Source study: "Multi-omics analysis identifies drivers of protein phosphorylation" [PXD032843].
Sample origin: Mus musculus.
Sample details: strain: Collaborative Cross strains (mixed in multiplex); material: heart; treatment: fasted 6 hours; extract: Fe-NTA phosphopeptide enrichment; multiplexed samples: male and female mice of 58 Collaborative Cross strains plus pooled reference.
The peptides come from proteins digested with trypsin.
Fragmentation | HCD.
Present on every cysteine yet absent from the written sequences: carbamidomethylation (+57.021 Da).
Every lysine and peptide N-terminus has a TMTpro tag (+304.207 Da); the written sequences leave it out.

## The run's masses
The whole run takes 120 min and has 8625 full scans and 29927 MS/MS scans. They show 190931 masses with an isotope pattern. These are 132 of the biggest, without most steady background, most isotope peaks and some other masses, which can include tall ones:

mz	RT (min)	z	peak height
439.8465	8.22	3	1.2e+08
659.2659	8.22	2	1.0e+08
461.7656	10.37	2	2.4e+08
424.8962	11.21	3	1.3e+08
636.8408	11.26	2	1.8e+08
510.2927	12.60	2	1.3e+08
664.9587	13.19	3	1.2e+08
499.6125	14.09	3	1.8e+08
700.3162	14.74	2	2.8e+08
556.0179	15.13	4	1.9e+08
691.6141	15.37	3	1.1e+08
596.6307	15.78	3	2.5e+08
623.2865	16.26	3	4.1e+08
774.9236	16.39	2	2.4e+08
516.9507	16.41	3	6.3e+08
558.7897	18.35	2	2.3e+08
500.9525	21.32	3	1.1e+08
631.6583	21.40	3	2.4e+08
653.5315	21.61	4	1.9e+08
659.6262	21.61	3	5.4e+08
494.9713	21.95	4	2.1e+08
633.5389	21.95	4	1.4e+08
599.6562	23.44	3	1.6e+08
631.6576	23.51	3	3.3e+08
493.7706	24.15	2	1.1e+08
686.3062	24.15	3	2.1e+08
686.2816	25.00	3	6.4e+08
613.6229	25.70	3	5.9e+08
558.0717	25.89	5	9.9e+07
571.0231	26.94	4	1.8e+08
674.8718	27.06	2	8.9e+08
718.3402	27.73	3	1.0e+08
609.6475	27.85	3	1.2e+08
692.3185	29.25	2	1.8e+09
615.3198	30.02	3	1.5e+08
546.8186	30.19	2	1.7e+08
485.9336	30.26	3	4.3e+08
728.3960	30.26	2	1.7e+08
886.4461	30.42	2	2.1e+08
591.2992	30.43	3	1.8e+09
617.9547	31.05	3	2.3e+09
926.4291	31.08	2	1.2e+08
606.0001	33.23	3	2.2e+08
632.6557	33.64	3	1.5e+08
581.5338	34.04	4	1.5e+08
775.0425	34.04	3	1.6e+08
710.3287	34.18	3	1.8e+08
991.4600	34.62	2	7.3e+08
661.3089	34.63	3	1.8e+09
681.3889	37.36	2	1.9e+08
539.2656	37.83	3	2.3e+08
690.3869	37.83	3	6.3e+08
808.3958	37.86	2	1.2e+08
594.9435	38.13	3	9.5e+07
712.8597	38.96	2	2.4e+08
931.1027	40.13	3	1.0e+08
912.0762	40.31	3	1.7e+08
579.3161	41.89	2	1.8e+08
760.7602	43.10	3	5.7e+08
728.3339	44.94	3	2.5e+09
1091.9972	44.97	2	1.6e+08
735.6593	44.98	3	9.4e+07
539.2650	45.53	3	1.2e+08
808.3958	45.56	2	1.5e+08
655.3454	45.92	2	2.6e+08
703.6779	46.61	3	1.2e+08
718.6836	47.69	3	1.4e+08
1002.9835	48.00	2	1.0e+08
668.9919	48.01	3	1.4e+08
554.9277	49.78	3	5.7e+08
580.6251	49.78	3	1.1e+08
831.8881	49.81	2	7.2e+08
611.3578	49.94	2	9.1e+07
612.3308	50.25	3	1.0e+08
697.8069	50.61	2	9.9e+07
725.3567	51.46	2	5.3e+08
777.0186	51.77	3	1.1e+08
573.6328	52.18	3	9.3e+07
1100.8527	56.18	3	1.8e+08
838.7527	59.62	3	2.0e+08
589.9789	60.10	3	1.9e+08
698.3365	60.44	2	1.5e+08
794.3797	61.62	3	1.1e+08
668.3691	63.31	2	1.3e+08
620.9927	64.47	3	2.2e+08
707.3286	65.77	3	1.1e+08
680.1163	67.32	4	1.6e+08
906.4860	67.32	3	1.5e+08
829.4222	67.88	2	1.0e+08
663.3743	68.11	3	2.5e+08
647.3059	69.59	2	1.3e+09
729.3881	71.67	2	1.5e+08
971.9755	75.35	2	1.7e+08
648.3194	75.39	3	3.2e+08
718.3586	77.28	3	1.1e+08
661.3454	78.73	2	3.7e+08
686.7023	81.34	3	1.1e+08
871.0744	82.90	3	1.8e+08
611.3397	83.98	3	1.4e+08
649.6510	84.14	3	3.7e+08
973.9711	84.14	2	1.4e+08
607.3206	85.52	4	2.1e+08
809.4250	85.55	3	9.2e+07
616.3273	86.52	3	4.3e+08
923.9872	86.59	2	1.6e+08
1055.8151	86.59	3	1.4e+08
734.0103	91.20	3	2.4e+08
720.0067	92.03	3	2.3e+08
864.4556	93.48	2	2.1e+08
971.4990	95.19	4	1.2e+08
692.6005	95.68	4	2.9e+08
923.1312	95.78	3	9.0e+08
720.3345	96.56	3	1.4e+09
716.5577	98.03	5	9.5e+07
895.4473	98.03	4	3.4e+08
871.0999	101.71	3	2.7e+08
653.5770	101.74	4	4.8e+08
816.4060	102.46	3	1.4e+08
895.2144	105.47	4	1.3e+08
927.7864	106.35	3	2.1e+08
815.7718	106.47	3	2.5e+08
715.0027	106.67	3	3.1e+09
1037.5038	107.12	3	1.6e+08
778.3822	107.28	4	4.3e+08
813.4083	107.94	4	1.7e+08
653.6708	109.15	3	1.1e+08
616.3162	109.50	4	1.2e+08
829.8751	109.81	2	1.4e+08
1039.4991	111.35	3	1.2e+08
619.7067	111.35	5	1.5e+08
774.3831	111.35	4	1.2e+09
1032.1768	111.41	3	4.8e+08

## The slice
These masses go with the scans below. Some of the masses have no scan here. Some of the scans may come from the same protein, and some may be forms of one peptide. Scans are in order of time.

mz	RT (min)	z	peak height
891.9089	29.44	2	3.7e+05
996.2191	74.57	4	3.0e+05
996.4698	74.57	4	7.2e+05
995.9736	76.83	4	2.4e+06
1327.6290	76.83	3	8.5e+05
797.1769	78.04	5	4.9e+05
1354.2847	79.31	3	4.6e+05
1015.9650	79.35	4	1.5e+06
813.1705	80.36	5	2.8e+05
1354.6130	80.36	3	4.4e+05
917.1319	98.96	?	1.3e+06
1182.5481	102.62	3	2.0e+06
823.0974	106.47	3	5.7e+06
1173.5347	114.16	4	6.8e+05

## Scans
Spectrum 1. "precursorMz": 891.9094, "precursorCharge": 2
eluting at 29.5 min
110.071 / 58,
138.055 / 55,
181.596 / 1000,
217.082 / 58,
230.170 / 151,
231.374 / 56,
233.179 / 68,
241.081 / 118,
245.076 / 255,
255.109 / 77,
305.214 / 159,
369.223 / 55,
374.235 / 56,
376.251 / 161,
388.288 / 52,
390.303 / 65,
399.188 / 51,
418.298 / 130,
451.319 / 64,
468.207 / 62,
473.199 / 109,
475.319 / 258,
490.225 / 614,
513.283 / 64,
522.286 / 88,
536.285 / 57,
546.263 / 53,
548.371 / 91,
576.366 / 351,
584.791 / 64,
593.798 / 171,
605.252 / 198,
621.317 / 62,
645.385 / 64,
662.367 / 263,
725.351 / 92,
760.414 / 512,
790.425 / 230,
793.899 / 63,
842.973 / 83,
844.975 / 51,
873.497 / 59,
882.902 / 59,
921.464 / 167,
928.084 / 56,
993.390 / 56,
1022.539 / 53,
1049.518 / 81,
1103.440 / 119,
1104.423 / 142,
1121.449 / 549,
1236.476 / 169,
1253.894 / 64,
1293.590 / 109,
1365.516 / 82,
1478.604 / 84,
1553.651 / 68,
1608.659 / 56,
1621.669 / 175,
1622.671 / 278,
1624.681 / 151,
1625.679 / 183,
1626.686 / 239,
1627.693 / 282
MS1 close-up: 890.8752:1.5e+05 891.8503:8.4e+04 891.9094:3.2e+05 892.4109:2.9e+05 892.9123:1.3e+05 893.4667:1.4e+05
Top hit: LEDQMQEDREEG [confident, 99%]
Source protein: Caveolae-associated protein 2 (Cavin2, Q63918)
Ion assignments: 490.225 -> y4, 605.252 -> y5, 993.390 -> y8, 1121.449 -> y9, 1236.476 -> y10, 1365.516 -> y11, 418.298 -> b1, 662.367 -> b3, 790.425 -> b4, 921.464 -> b5, 1049.518 -> b6, 1293.590 -> b8, 725.351 -> b9++, 473.199 -> y4-NH3, 1103.440 -> y9-H2O, 1104.423 -> y9-NH3, 390.303 -> a1, 882.902 -> prec-H2O++, 305.214 -> tag ion

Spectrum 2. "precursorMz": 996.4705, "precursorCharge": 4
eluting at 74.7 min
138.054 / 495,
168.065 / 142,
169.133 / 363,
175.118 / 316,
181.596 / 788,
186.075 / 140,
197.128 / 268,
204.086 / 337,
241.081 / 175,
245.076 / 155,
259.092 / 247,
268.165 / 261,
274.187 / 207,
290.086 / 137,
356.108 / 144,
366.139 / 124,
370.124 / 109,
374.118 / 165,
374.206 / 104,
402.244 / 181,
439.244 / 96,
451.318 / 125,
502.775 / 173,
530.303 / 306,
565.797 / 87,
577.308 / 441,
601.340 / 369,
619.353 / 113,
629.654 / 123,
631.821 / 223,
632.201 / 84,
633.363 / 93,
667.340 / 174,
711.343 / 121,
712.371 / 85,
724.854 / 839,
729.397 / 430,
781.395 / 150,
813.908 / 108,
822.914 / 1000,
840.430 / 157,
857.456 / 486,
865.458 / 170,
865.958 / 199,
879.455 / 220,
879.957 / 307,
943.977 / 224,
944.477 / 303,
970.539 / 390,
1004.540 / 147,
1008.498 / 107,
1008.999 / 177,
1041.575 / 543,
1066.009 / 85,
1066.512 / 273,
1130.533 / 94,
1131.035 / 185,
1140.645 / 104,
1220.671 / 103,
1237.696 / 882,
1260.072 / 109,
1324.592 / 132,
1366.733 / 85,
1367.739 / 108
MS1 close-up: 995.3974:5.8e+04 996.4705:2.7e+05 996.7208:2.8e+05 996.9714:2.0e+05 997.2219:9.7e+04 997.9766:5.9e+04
Top hit: RGN[Deamidated]NSAVGSNADLT[Phospho]IEEDEEEEPVALQQAQQVR as its M+1 isotope [leaning, 80%] or RGNN[Deamidated]SAVGSNADLT[Phospho]IEEDEEEEPVALQQAQQVR as its M+1 isotope [doubtful, 10%]
Source protein: Caveolae-associated protein 2 (Cavin2, Q63918)
Ion assignments (first sequence): 175.118 -> y1, 274.187 -> y2, 402.244 -> y3, 530.303 -> y4, 601.340 -> y5, 729.397 -> y6, 857.456 -> y7, 970.539 -> y8, 1041.575 -> y9, 1140.645 -> y10, 1237.696 -> y11, 619.353 -> y11++, 1366.733 -> y12, 633.363 -> b3, 374.206 -> b4++, 1004.540 -> b7, 502.775 -> b7++, 631.821 -> b10++, 667.340 -> b11++, 724.854 -> b12++, 781.395 -> b13++, 712.371 -> y6-NH3, 840.430 -> y7-NH3, 1220.671 -> y11-NH3, 565.797 -> b9-H2O++, 822.914 -> b14-H3PO4++, 879.455 -> b15-H3PO4++, 943.977 -> b16-H3PO4++, 1008.498 -> b17-H3PO4++, 1066.009 -> b18-H3PO4++, 1130.533 -> b19-H3PO4++, 169.133 -> internal PV-CO, 197.128 -> internal PV, 241.081 -> internal EE-H2O, 245.076 -> internal ED, 259.092 -> internal EE, 268.165 -> internal PVA, 356.108 -> internal EED-H2O, 374.118 -> internal EED, 879.957 -> b15-H3PO4++ 13C, 944.477 -> b16-H3PO4++ 13C, 1008.999 -> b17-H3PO4++ 13C, 1066.512 -> b18-H3PO4++ 13C, 1131.035 -> b19-H3PO4++ 13C, 1367.739 -> y12 13C

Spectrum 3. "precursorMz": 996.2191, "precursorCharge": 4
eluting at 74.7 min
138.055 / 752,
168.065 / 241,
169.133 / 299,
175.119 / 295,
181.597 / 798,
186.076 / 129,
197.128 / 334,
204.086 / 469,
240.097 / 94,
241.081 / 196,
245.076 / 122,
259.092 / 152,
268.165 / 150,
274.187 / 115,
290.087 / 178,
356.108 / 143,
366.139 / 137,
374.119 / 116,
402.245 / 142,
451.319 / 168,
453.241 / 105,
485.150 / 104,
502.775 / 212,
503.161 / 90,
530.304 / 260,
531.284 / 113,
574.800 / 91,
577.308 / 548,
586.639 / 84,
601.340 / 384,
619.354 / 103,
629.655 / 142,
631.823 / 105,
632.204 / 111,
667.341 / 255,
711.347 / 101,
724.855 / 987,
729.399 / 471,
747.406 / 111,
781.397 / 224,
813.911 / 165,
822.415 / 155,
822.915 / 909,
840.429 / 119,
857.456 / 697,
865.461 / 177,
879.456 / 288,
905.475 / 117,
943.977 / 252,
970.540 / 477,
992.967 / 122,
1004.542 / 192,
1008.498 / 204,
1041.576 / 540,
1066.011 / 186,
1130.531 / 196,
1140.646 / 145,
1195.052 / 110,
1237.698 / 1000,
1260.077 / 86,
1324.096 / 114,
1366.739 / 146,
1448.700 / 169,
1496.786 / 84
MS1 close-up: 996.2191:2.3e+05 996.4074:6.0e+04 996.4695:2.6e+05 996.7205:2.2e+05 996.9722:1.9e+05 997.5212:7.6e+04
Top hit: RGNN[Deamidated]SAVGSNADLT[Phospho]IEEDEEEEPVALQQAQQVR [tentative, 45%] or RGN[Deamidated]NSAVGSNADLT[Phospho]IEEDEEEEPVALQQAQQVR [tentative, 40%]
Source protein: Caveolae-associated protein 2 (Cavin2, Q63918)
Ion assignments (first sequence): 175.119 -> y1, 274.187 -> y2, 402.245 -> y3, 530.304 -> y4, 601.340 -> y5, 729.399 -> y6, 857.456 -> y7, 970.540 -> y8, 1041.576 -> y9, 1140.646 -> y10, 1237.698 -> y11, 619.354 -> y11++, 1366.739 -> y12, 747.406 -> b4, 905.475 -> b6, 453.241 -> b6++, 1004.542 -> b7, 502.775 -> b7++, 531.284 -> b8++, 574.800 -> b9++, 631.823 -> b10++, 667.341 -> b11++, 1448.700 -> b12, 724.855 -> b12++, 781.397 -> b13++, 992.967 -> b16++, 840.429 -> y7-NH3, 822.915 -> b14-H3PO4++, 879.456 -> b15-H3PO4++, 943.977 -> b16-H3PO4++, 1008.498 -> b17-H3PO4++, 1066.011 -> b18-H3PO4++, 1130.531 -> b19-H3PO4++, 1195.052 -> b20-H3PO4++, 1324.096 -> b22-H3PO4++, 169.133 -> internal PV-CO, 197.128 -> internal PV, 241.081 -> internal EE-H2O, 245.076 -> internal ED, 259.092 -> internal EE, 268.165 -> internal PVA, 356.108 -> internal EED-H2O, 374.119 -> internal EED, 503.161 -> internal EEDE

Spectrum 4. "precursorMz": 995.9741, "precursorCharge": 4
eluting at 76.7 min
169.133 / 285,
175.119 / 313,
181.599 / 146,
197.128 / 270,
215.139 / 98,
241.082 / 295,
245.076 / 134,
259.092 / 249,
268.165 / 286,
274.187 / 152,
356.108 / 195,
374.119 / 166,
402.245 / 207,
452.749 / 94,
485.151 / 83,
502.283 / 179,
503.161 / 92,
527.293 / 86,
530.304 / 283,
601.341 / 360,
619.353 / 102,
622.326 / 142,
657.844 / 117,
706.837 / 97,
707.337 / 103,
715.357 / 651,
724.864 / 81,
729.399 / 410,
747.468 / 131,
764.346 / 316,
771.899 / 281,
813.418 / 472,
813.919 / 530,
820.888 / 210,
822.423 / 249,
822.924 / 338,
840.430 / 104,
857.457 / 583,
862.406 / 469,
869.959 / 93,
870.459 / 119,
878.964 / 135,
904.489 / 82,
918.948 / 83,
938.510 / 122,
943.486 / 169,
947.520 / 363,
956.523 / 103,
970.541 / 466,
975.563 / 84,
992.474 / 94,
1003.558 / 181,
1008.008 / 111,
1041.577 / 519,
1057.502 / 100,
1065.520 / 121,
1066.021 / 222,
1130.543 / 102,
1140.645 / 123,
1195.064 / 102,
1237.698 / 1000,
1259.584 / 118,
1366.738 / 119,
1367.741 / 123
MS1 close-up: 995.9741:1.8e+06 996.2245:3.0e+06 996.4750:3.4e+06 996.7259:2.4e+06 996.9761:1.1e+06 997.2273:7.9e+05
Top hit: RGNNSAVGS[Phospho]NADLTIEEDEEEEPVALQQAQQVR [confident, 99%]
Source protein: Caveolae-associated protein 2 (Cavin2, Q63918)
Ion assignments: 175.119 -> y1, 274.187 -> y2, 402.245 -> y3, 530.304 -> y4, 601.341 -> y5, 729.399 -> y6, 857.457 -> y7, 970.541 -> y8, 1041.577 -> y9, 1140.645 -> y10, 1237.698 -> y11, 619.353 -> y11++, 1366.738 -> y12, 904.489 -> b6, 452.749 -> b6++, 1003.558 -> b7, 502.283 -> b7++, 706.837 -> b11++, 764.346 -> b12++, 820.888 -> b13++, 992.474 -> b16++, 840.430 -> y7-NH3, 622.326 -> b10-H3PO4++, 657.844 -> b11-H3PO4++, 715.357 -> b12-H3PO4++, 771.899 -> b13-H3PO4++, 822.423 -> b14-H3PO4++, 862.406 -> b14-H2O++, 878.964 -> b15-H3PO4++, 918.948 -> b15-H2O++, 943.486 -> b16-H3PO4++, 1008.008 -> b17-H3PO4++, 1065.520 -> b18-H3PO4++, 975.563 -> a7, 169.133 -> internal PV-CO, 197.128 -> internal PV, 215.139 -> internal LT, 241.082 -> internal EE-H2O, 245.076 -> internal ED, 259.092 -> internal EE, 268.165 -> internal PVA, 356.108 -> internal EED-H2O, 374.119 -> internal EED, 503.161 -> internal EEDE, 707.337 -> b11++ 13C, 822.924 -> b14-H3PO4++ 13C, 1066.021 -> b18-H3PO4++ 13C, 1367.741 -> y12 13C

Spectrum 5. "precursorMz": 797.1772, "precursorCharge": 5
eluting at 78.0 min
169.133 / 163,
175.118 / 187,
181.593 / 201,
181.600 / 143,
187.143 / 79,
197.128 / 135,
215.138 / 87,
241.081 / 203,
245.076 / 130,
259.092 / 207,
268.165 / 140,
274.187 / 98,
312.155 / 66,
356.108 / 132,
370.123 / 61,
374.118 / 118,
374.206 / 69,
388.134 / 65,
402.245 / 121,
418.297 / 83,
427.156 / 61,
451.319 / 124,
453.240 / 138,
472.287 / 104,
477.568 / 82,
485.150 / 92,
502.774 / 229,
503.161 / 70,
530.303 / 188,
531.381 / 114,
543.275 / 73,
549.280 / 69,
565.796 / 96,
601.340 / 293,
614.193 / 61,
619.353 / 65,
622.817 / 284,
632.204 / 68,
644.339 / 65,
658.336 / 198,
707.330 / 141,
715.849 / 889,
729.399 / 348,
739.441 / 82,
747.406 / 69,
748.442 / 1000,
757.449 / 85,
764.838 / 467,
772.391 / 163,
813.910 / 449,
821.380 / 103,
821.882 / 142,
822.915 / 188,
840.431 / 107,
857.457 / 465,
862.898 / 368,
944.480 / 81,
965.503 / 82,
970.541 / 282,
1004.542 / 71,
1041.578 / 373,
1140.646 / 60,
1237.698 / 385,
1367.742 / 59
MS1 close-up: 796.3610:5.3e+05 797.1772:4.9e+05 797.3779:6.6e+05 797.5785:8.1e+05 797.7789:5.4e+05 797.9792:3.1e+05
Relative to scan 4, this peptide measures about 0.98 Da heavier. Recurring here: scan 4's y5, y6, y7, y8, y9, y10, y11 and y11++. Shifted by that mass, divided by the ion's charge: scan 4's b11++ to 707.330, b12++ to 764.838, b13++ to 821.380.
Top hit: RGNN[Deamidated]S[Phospho]AVGSNADLTIEEDEEEEPVALQQAQQVR [tentative, 55%] or RGN[Deamidated]NS[Phospho]AVGSNADLTIEEDEEEEPVALQQAQQVR [doubtful, 35%]
Source protein: Caveolae-associated protein 2 (Cavin2, Q63918)
Ion assignments (first sequence): 175.118 -> y1, 274.187 -> y2, 402.245 -> y3, 530.303 -> y4, 601.340 -> y5, 729.399 -> y6, 857.457 -> y7, 970.541 -> y8, 1041.578 -> y9, 1140.646 -> y10, 1237.698 -> y11, 619.353 -> y11++, 747.406 -> b4, 374.206 -> b4++, 707.330 -> b11++, 764.838 -> b12++, 821.380 -> b13++, 840.431 -> y7-NH3, 565.796 -> b9-H3PO4++, 622.817 -> b10-H3PO4++, 658.336 -> b11-H3PO4++, 715.849 -> b12-H3PO4++, 772.391 -> b13-H3PO4++, 822.915 -> b14-H3PO4++, 862.898 -> b14-H2O++, 169.133 -> internal PV-CO, 187.143 -> internal LT-CO, 197.128 -> internal PV, 215.138 -> internal LT, 241.081 -> internal EE-H2O, 245.076 -> internal ED, 259.092 -> internal EE, 268.165 -> internal PVA, 356.108 -> internal EED-H2O, 370.123 -> internal EEE-H2O, 374.118 -> internal EED, 388.134 -> internal EEE, 503.161 -> internal EEDE, 821.882 -> b13++ 13C

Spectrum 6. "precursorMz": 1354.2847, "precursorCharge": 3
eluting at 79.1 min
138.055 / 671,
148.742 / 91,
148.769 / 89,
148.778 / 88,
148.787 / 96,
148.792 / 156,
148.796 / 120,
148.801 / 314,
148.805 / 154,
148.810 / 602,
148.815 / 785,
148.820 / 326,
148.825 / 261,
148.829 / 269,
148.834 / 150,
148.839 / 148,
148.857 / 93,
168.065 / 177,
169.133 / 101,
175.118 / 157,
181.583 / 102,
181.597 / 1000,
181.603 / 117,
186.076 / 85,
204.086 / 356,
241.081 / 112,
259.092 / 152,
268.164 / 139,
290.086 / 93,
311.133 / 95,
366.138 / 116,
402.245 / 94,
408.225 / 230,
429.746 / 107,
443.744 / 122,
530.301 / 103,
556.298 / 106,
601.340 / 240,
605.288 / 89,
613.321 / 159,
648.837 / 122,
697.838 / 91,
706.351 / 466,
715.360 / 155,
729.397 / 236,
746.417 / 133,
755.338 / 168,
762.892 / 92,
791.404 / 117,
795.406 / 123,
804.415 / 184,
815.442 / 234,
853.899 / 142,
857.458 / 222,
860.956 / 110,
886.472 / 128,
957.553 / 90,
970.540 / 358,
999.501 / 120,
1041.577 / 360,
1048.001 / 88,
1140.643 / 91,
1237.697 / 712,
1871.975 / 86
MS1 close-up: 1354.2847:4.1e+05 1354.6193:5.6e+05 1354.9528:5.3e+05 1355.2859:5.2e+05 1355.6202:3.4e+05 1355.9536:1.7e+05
Relative to scan 4, this peptide measures about 79.96 Da heavier. The peaks in common include scan 4's y4, y5, y6, y7, y8, y9, y10 and y11.
Top hit: RGNNS[Phospho]AVGS[Phospho]NADLTIEEDEEEEPVALQQAQQVR [confident, 98%]
Source protein: Caveolae-associated protein 2 (Cavin2, Q63918)
Ion assignments: 175.118 -> y1, 402.245 -> y3, 530.301 -> y4, 601.340 -> y5, 729.397 -> y6, 857.458 -> y7, 970.540 -> y8, 1041.577 -> y9, 1140.643 -> y10, 1237.697 -> y11, 746.417 -> b4, 815.442 -> b5-H3PO4, 408.225 -> b5-H3PO4++, 886.472 -> b6-H3PO4, 443.744 -> b6-H3PO4++, 605.288 -> b9-H3PO4++, 755.338 -> b12-H3PO4++, 268.164 -> internal PVA

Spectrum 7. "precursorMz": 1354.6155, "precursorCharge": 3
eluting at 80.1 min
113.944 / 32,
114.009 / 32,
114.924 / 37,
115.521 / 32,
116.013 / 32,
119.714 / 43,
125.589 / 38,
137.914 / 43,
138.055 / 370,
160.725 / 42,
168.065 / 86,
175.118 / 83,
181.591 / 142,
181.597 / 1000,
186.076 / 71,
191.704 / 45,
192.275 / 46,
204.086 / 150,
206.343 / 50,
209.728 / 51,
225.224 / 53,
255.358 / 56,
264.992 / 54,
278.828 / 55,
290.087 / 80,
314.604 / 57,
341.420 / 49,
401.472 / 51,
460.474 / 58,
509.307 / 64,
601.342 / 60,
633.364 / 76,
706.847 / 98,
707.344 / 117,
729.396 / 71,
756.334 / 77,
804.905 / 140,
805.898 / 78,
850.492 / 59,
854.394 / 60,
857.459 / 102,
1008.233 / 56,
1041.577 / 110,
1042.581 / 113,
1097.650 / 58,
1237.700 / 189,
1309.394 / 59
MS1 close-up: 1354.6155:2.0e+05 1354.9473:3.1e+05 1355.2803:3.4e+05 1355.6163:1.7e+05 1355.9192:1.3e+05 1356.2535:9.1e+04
Top hit: RGN[Deamidated]NS[Phospho]AVGSNADLT[Phospho]IEEDEEEEPVALQQAQQVR [doubtful, 15%] or RGNNS[Phospho]AVGSNADLT[Phospho]IEEDEEEEPVALQQAQQVR as its M+1 isotope [doubtful, 15%] or RGNNS[Phospho]AVGS[Phospho]NADLTIEEDEEEEPVALQQAQQVR as its M+1 isotope [doubtful, 15%] or RGNNSAVGS[Phospho]NADLT[Phospho]IEEDEEEEPVALQQAQQVR as its M+1 isotope [doubtful, 10%] or something else [tentative, 45%]
Source protein: Caveolae-associated protein 2 (Cavin2, Q63918), if the peptide is right
Ion assignments (first sequence): 175.118 -> y1, 601.342 -> y5, 729.396 -> y6, 857.459 -> y7, 1041.577 -> y9, 1237.700 -> y11, 633.364 -> b3, 756.334 -> b12-NH3++, 1042.581 -> y9 13C

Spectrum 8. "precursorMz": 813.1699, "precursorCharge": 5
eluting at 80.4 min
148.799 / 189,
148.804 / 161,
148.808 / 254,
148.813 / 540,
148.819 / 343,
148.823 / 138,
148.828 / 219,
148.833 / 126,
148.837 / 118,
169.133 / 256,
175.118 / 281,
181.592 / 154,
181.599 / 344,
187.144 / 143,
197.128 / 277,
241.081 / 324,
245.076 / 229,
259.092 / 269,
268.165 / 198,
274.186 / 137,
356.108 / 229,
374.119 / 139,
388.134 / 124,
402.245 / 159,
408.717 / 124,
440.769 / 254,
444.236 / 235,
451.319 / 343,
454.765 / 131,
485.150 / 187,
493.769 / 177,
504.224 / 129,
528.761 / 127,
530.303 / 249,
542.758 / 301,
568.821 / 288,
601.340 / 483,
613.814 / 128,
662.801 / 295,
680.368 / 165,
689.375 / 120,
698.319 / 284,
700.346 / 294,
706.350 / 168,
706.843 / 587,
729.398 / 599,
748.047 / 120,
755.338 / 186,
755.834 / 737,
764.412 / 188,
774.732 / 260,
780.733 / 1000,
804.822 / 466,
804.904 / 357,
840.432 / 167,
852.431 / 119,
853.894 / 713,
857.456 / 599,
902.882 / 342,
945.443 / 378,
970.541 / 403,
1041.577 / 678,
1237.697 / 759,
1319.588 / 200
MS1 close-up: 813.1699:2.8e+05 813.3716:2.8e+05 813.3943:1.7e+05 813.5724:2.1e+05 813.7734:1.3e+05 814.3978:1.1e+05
Top hit: RGN[Deamidated]NS[Phospho]AVGSNADLT[Phospho]IEEDEEEEPVALQQAQQVR [tentative, 45%] or RGNN[Deamidated]S[Phospho]AVGSNADLT[Phospho]IEEDEEEEPVALQQAQQVR [tentative, 45%]
Source protein: Caveolae-associated protein 2 (Cavin2, Q63918)
Ion assignments (first sequence): 175.118 -> y1, 274.186 -> y2, 402.245 -> y3, 530.303 -> y4, 601.340 -> y5, 729.398 -> y6, 857.456 -> y7, 970.541 -> y8, 1041.577 -> y9, 1237.697 -> y11, 542.758 -> b7++, 840.432 -> y7-NH3, 408.717 -> b5-H3PO4++, 444.236 -> b6-H3PO4++, 493.769 -> b7-H3PO4++, 662.801 -> b10-H2O++, 698.319 -> b11-H2O++, 755.834 -> b12-H2O++, 902.882 -> b14-H2O++, 268.165 -> internal PVA, 356.108 -> internal EED-H2O, 374.119 -> internal EED, 388.134 -> internal EEE

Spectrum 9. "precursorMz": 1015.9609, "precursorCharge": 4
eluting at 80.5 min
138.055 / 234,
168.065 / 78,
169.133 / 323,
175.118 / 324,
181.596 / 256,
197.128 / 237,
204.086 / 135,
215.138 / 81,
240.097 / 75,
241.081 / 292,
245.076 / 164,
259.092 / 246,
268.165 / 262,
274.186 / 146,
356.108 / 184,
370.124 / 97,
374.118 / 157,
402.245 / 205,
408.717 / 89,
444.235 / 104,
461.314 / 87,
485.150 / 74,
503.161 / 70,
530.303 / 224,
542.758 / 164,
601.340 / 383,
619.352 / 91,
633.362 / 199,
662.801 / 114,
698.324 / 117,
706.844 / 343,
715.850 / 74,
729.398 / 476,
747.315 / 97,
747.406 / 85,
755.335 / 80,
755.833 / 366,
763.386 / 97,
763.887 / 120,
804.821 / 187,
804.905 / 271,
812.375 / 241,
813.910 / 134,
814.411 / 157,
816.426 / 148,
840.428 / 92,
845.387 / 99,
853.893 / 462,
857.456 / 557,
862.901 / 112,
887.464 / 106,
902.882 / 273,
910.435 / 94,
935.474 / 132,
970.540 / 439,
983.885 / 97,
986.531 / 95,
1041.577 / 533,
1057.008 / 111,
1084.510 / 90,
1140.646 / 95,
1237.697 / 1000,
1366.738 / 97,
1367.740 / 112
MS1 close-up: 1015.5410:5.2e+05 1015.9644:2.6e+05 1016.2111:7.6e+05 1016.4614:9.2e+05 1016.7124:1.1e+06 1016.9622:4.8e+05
The same neutral mass as scan 6, at another charge. A modification may sit on another residue here, which would move the fragments between the two sites. Shared peaks include scan 6's y4, y5, y6, y7, y8, y9, y10 and y11.
Top hit: RGNNSAVGS[Phospho]NADLT[Phospho]IEEDEEEEPVALQQAQQVR [leaning, 75%] or RGNNS[Phospho]AVGS[Phospho]NADLTIEEDEEEEPVALQQAQQVR [doubtful, 10%]
The peaks do not settle the modification site.
Source protein: Caveolae-associated protein 2 (Cavin2, Q63918)
Ion assignments (first sequence): 175.118 -> y1, 274.186 -> y2, 402.245 -> y3, 530.303 -> y4, 601.340 -> y5, 729.398 -> y6, 857.456 -> y7, 970.540 -> y8, 1041.577 -> y9, 1140.646 -> y10, 1237.697 -> y11, 619.352 -> y11++, 1366.738 -> y12, 461.314 -> b1, 840.428 -> y7-NH3, 816.426 -> b5-NH3, 408.717 -> b5-NH3++, 887.464 -> b6-NH3, 444.235 -> b6-NH3++, 986.531 -> b7-NH3, 662.801 -> b10-NH3++, 698.324 -> b11-NH3++, 755.335 -> b12-H2O++, 755.833 -> b12-NH3++, 812.375 -> b13-NH3++, 902.882 -> b14-NH3++, 169.133 -> internal PV-CO, 197.128 -> internal PV, 241.081 -> internal EE-H2O, 245.076 -> internal ED, 259.092 -> internal EE, 268.165 -> internal PVA, 356.108 -> internal EED-H2O, 374.118 -> internal EED, 503.161 -> internal EEDE, 1367.740 -> y12 13C

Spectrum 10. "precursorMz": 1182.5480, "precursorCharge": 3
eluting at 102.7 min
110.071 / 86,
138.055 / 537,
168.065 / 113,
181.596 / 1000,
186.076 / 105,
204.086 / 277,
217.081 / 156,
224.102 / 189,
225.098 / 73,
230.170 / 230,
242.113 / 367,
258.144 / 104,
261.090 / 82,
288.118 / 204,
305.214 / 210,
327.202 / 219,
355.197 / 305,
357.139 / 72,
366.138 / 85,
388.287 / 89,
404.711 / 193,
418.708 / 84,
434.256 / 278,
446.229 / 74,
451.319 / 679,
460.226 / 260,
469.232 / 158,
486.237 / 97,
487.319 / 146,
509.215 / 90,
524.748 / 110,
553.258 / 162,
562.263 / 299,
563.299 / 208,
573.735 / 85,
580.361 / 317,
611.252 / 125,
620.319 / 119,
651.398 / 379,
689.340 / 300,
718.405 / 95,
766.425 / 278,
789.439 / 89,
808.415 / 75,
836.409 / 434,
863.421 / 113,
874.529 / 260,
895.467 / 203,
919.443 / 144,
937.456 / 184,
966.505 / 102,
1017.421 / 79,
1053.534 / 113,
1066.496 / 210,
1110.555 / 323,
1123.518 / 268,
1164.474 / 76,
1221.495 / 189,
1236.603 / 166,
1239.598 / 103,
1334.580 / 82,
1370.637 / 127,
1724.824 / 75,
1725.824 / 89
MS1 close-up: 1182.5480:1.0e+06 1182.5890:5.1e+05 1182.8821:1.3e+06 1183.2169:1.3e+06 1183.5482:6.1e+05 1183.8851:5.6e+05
Top hit: EEGS[Phospho]FTEGLSEASLPSGLMEGSAEDAEK [confident, 99%]
Source protein: Caveolae-associated protein 2 (Cavin2, Q63918)
Ion assignments: 451.319 -> y1, 580.361 -> y2, 651.398 -> y3, 766.425 -> y4, 895.467 -> y5, 966.505 -> y6, 1053.534 -> y7, 1110.555 -> y8, 1239.598 -> y9, 1370.637 -> y10, 1724.824 -> y14, 434.256 -> b1, 563.299 -> b2, 620.319 -> b3, 1164.474 -> b7, 1221.495 -> b8, 1334.580 -> b9, 689.340 -> b4-H3PO4, 836.409 -> b5-H3PO4, 937.456 -> b6-H3PO4, 1017.421 -> b6-H2O, 1066.496 -> b7-H3PO4, 1123.518 -> b8-H3PO4, 1236.603 -> b9-H3PO4, 217.081 -> internal SE, 224.102 -> internal PSG-H2O, 242.113 -> internal PSG, 258.144 -> internal GLS, 261.090 -> internal ME, 288.118 -> internal TEG, 355.197 -> internal LPSG, 486.237 -> internal PSGLM, 305.214 -> tag ion, 1725.824 -> y14 13C

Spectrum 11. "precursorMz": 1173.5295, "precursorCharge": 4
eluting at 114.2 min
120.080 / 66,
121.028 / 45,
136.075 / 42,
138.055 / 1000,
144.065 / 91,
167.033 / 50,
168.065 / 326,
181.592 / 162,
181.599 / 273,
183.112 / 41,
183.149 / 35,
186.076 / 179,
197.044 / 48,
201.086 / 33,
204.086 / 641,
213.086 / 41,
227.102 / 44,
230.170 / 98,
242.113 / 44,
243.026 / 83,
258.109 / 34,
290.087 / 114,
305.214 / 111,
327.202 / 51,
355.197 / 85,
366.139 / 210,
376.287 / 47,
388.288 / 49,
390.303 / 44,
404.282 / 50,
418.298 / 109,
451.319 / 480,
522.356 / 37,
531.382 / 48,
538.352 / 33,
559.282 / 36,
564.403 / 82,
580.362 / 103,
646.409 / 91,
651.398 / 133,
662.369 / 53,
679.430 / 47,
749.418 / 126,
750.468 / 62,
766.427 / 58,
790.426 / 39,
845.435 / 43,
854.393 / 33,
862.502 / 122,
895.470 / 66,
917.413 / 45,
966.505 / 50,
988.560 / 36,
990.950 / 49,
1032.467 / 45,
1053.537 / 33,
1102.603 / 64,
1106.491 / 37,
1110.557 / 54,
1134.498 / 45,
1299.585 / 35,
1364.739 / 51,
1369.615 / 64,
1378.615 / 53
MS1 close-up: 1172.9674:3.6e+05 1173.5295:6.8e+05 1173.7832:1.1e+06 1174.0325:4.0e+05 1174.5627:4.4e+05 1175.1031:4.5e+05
Top hit: LEDQMQEDREEGS[Phospho]FTEGLSEASLPSGLMEGSAEDAEK as its M+1 isotope [fairly confident, 85%] or something else [doubtful, 15%]
Source protein: Caveolae-associated protein 2 (Cavin2, Q63918)
Ion assignments: 451.319 -> y1, 580.362 -> y2, 651.398 -> y3, 766.427 -> y4, 895.470 -> y5, 966.505 -> y6, 1053.537 -> y7, 1110.557 -> y8, 418.298 -> b1, 662.369 -> b3, 790.426 -> b4, 854.393 -> b11++, 917.413 -> b13-H3PO4++, 990.950 -> b14-H3PO4++, 1134.498 -> b17-H3PO4++, 390.303 -> a1, 242.113 -> internal PSG, 355.197 -> internal LPSG, 120.080 -> imm F, 305.214 -> tag ion

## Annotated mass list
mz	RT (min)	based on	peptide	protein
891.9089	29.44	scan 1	LEDQMQEDREEG	Cavin2
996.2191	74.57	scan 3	RGNN[Deamidated]SAVGSNADLT[Phospho]IEEDEEEEPVALQQAQQVR (uncertain)	Cavin2
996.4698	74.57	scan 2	RGN[Deamidated]NSAVGSNADLT[Phospho]IEEDEEEEPVALQQAQQVR as its M+1 isotope (uncertain)	Cavin2
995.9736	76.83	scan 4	RGNNSAVGS[Phospho]NADLTIEEDEEEEPVALQQAQQVR	Cavin2
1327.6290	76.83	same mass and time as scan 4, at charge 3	RGNNSAVGS[Phospho]NADLTIEEDEEEEPVALQQAQQVR	Cavin2
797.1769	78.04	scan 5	RGNN[Deamidated]S[Phospho]AVGSNADLTIEEDEEEEPVALQQAQQVR (uncertain)	Cavin2
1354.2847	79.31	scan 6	RGNNS[Phospho]AVGS[Phospho]NADLTIEEDEEEEPVALQQAQQVR	Cavin2
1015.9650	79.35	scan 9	RGNNSAVGS[Phospho]NADLT[Phospho]IEEDEEEEPVALQQAQQVR (site uncertain)	Cavin2
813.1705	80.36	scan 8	RGN[Deamidated]NS[Phospho]AVGSNADLT[Phospho]IEEDEEEEPVALQQAQQVR (uncertain)	Cavin2
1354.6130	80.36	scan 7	RGN[Deamidated]NS[Phospho]AVGSNADLT[Phospho]IEEDEEEEPVALQQAQQVR (only a guess)	Cavin2, if the peptide is right
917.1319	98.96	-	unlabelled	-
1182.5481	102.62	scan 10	EEGS[Phospho]FTEGLSEASLPSGLMEGSAEDAEK	Cavin2
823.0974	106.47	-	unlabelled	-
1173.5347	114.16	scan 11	LEDQMQEDREEGS[Phospho]FTEGLSEASLPSGLMEGSAEDAEK as its M+1 isotope	Cavin2

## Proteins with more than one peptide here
- Scans 1, 2, 3, 4, 5, 6, 8, 9, 10 and 11: 4 peptides of Caveolae-associated protein 2 (Cavin2, Q63918). These scans cover residues 315-351 and 355-387 of its 418 residues. Scan 7 may belong here too.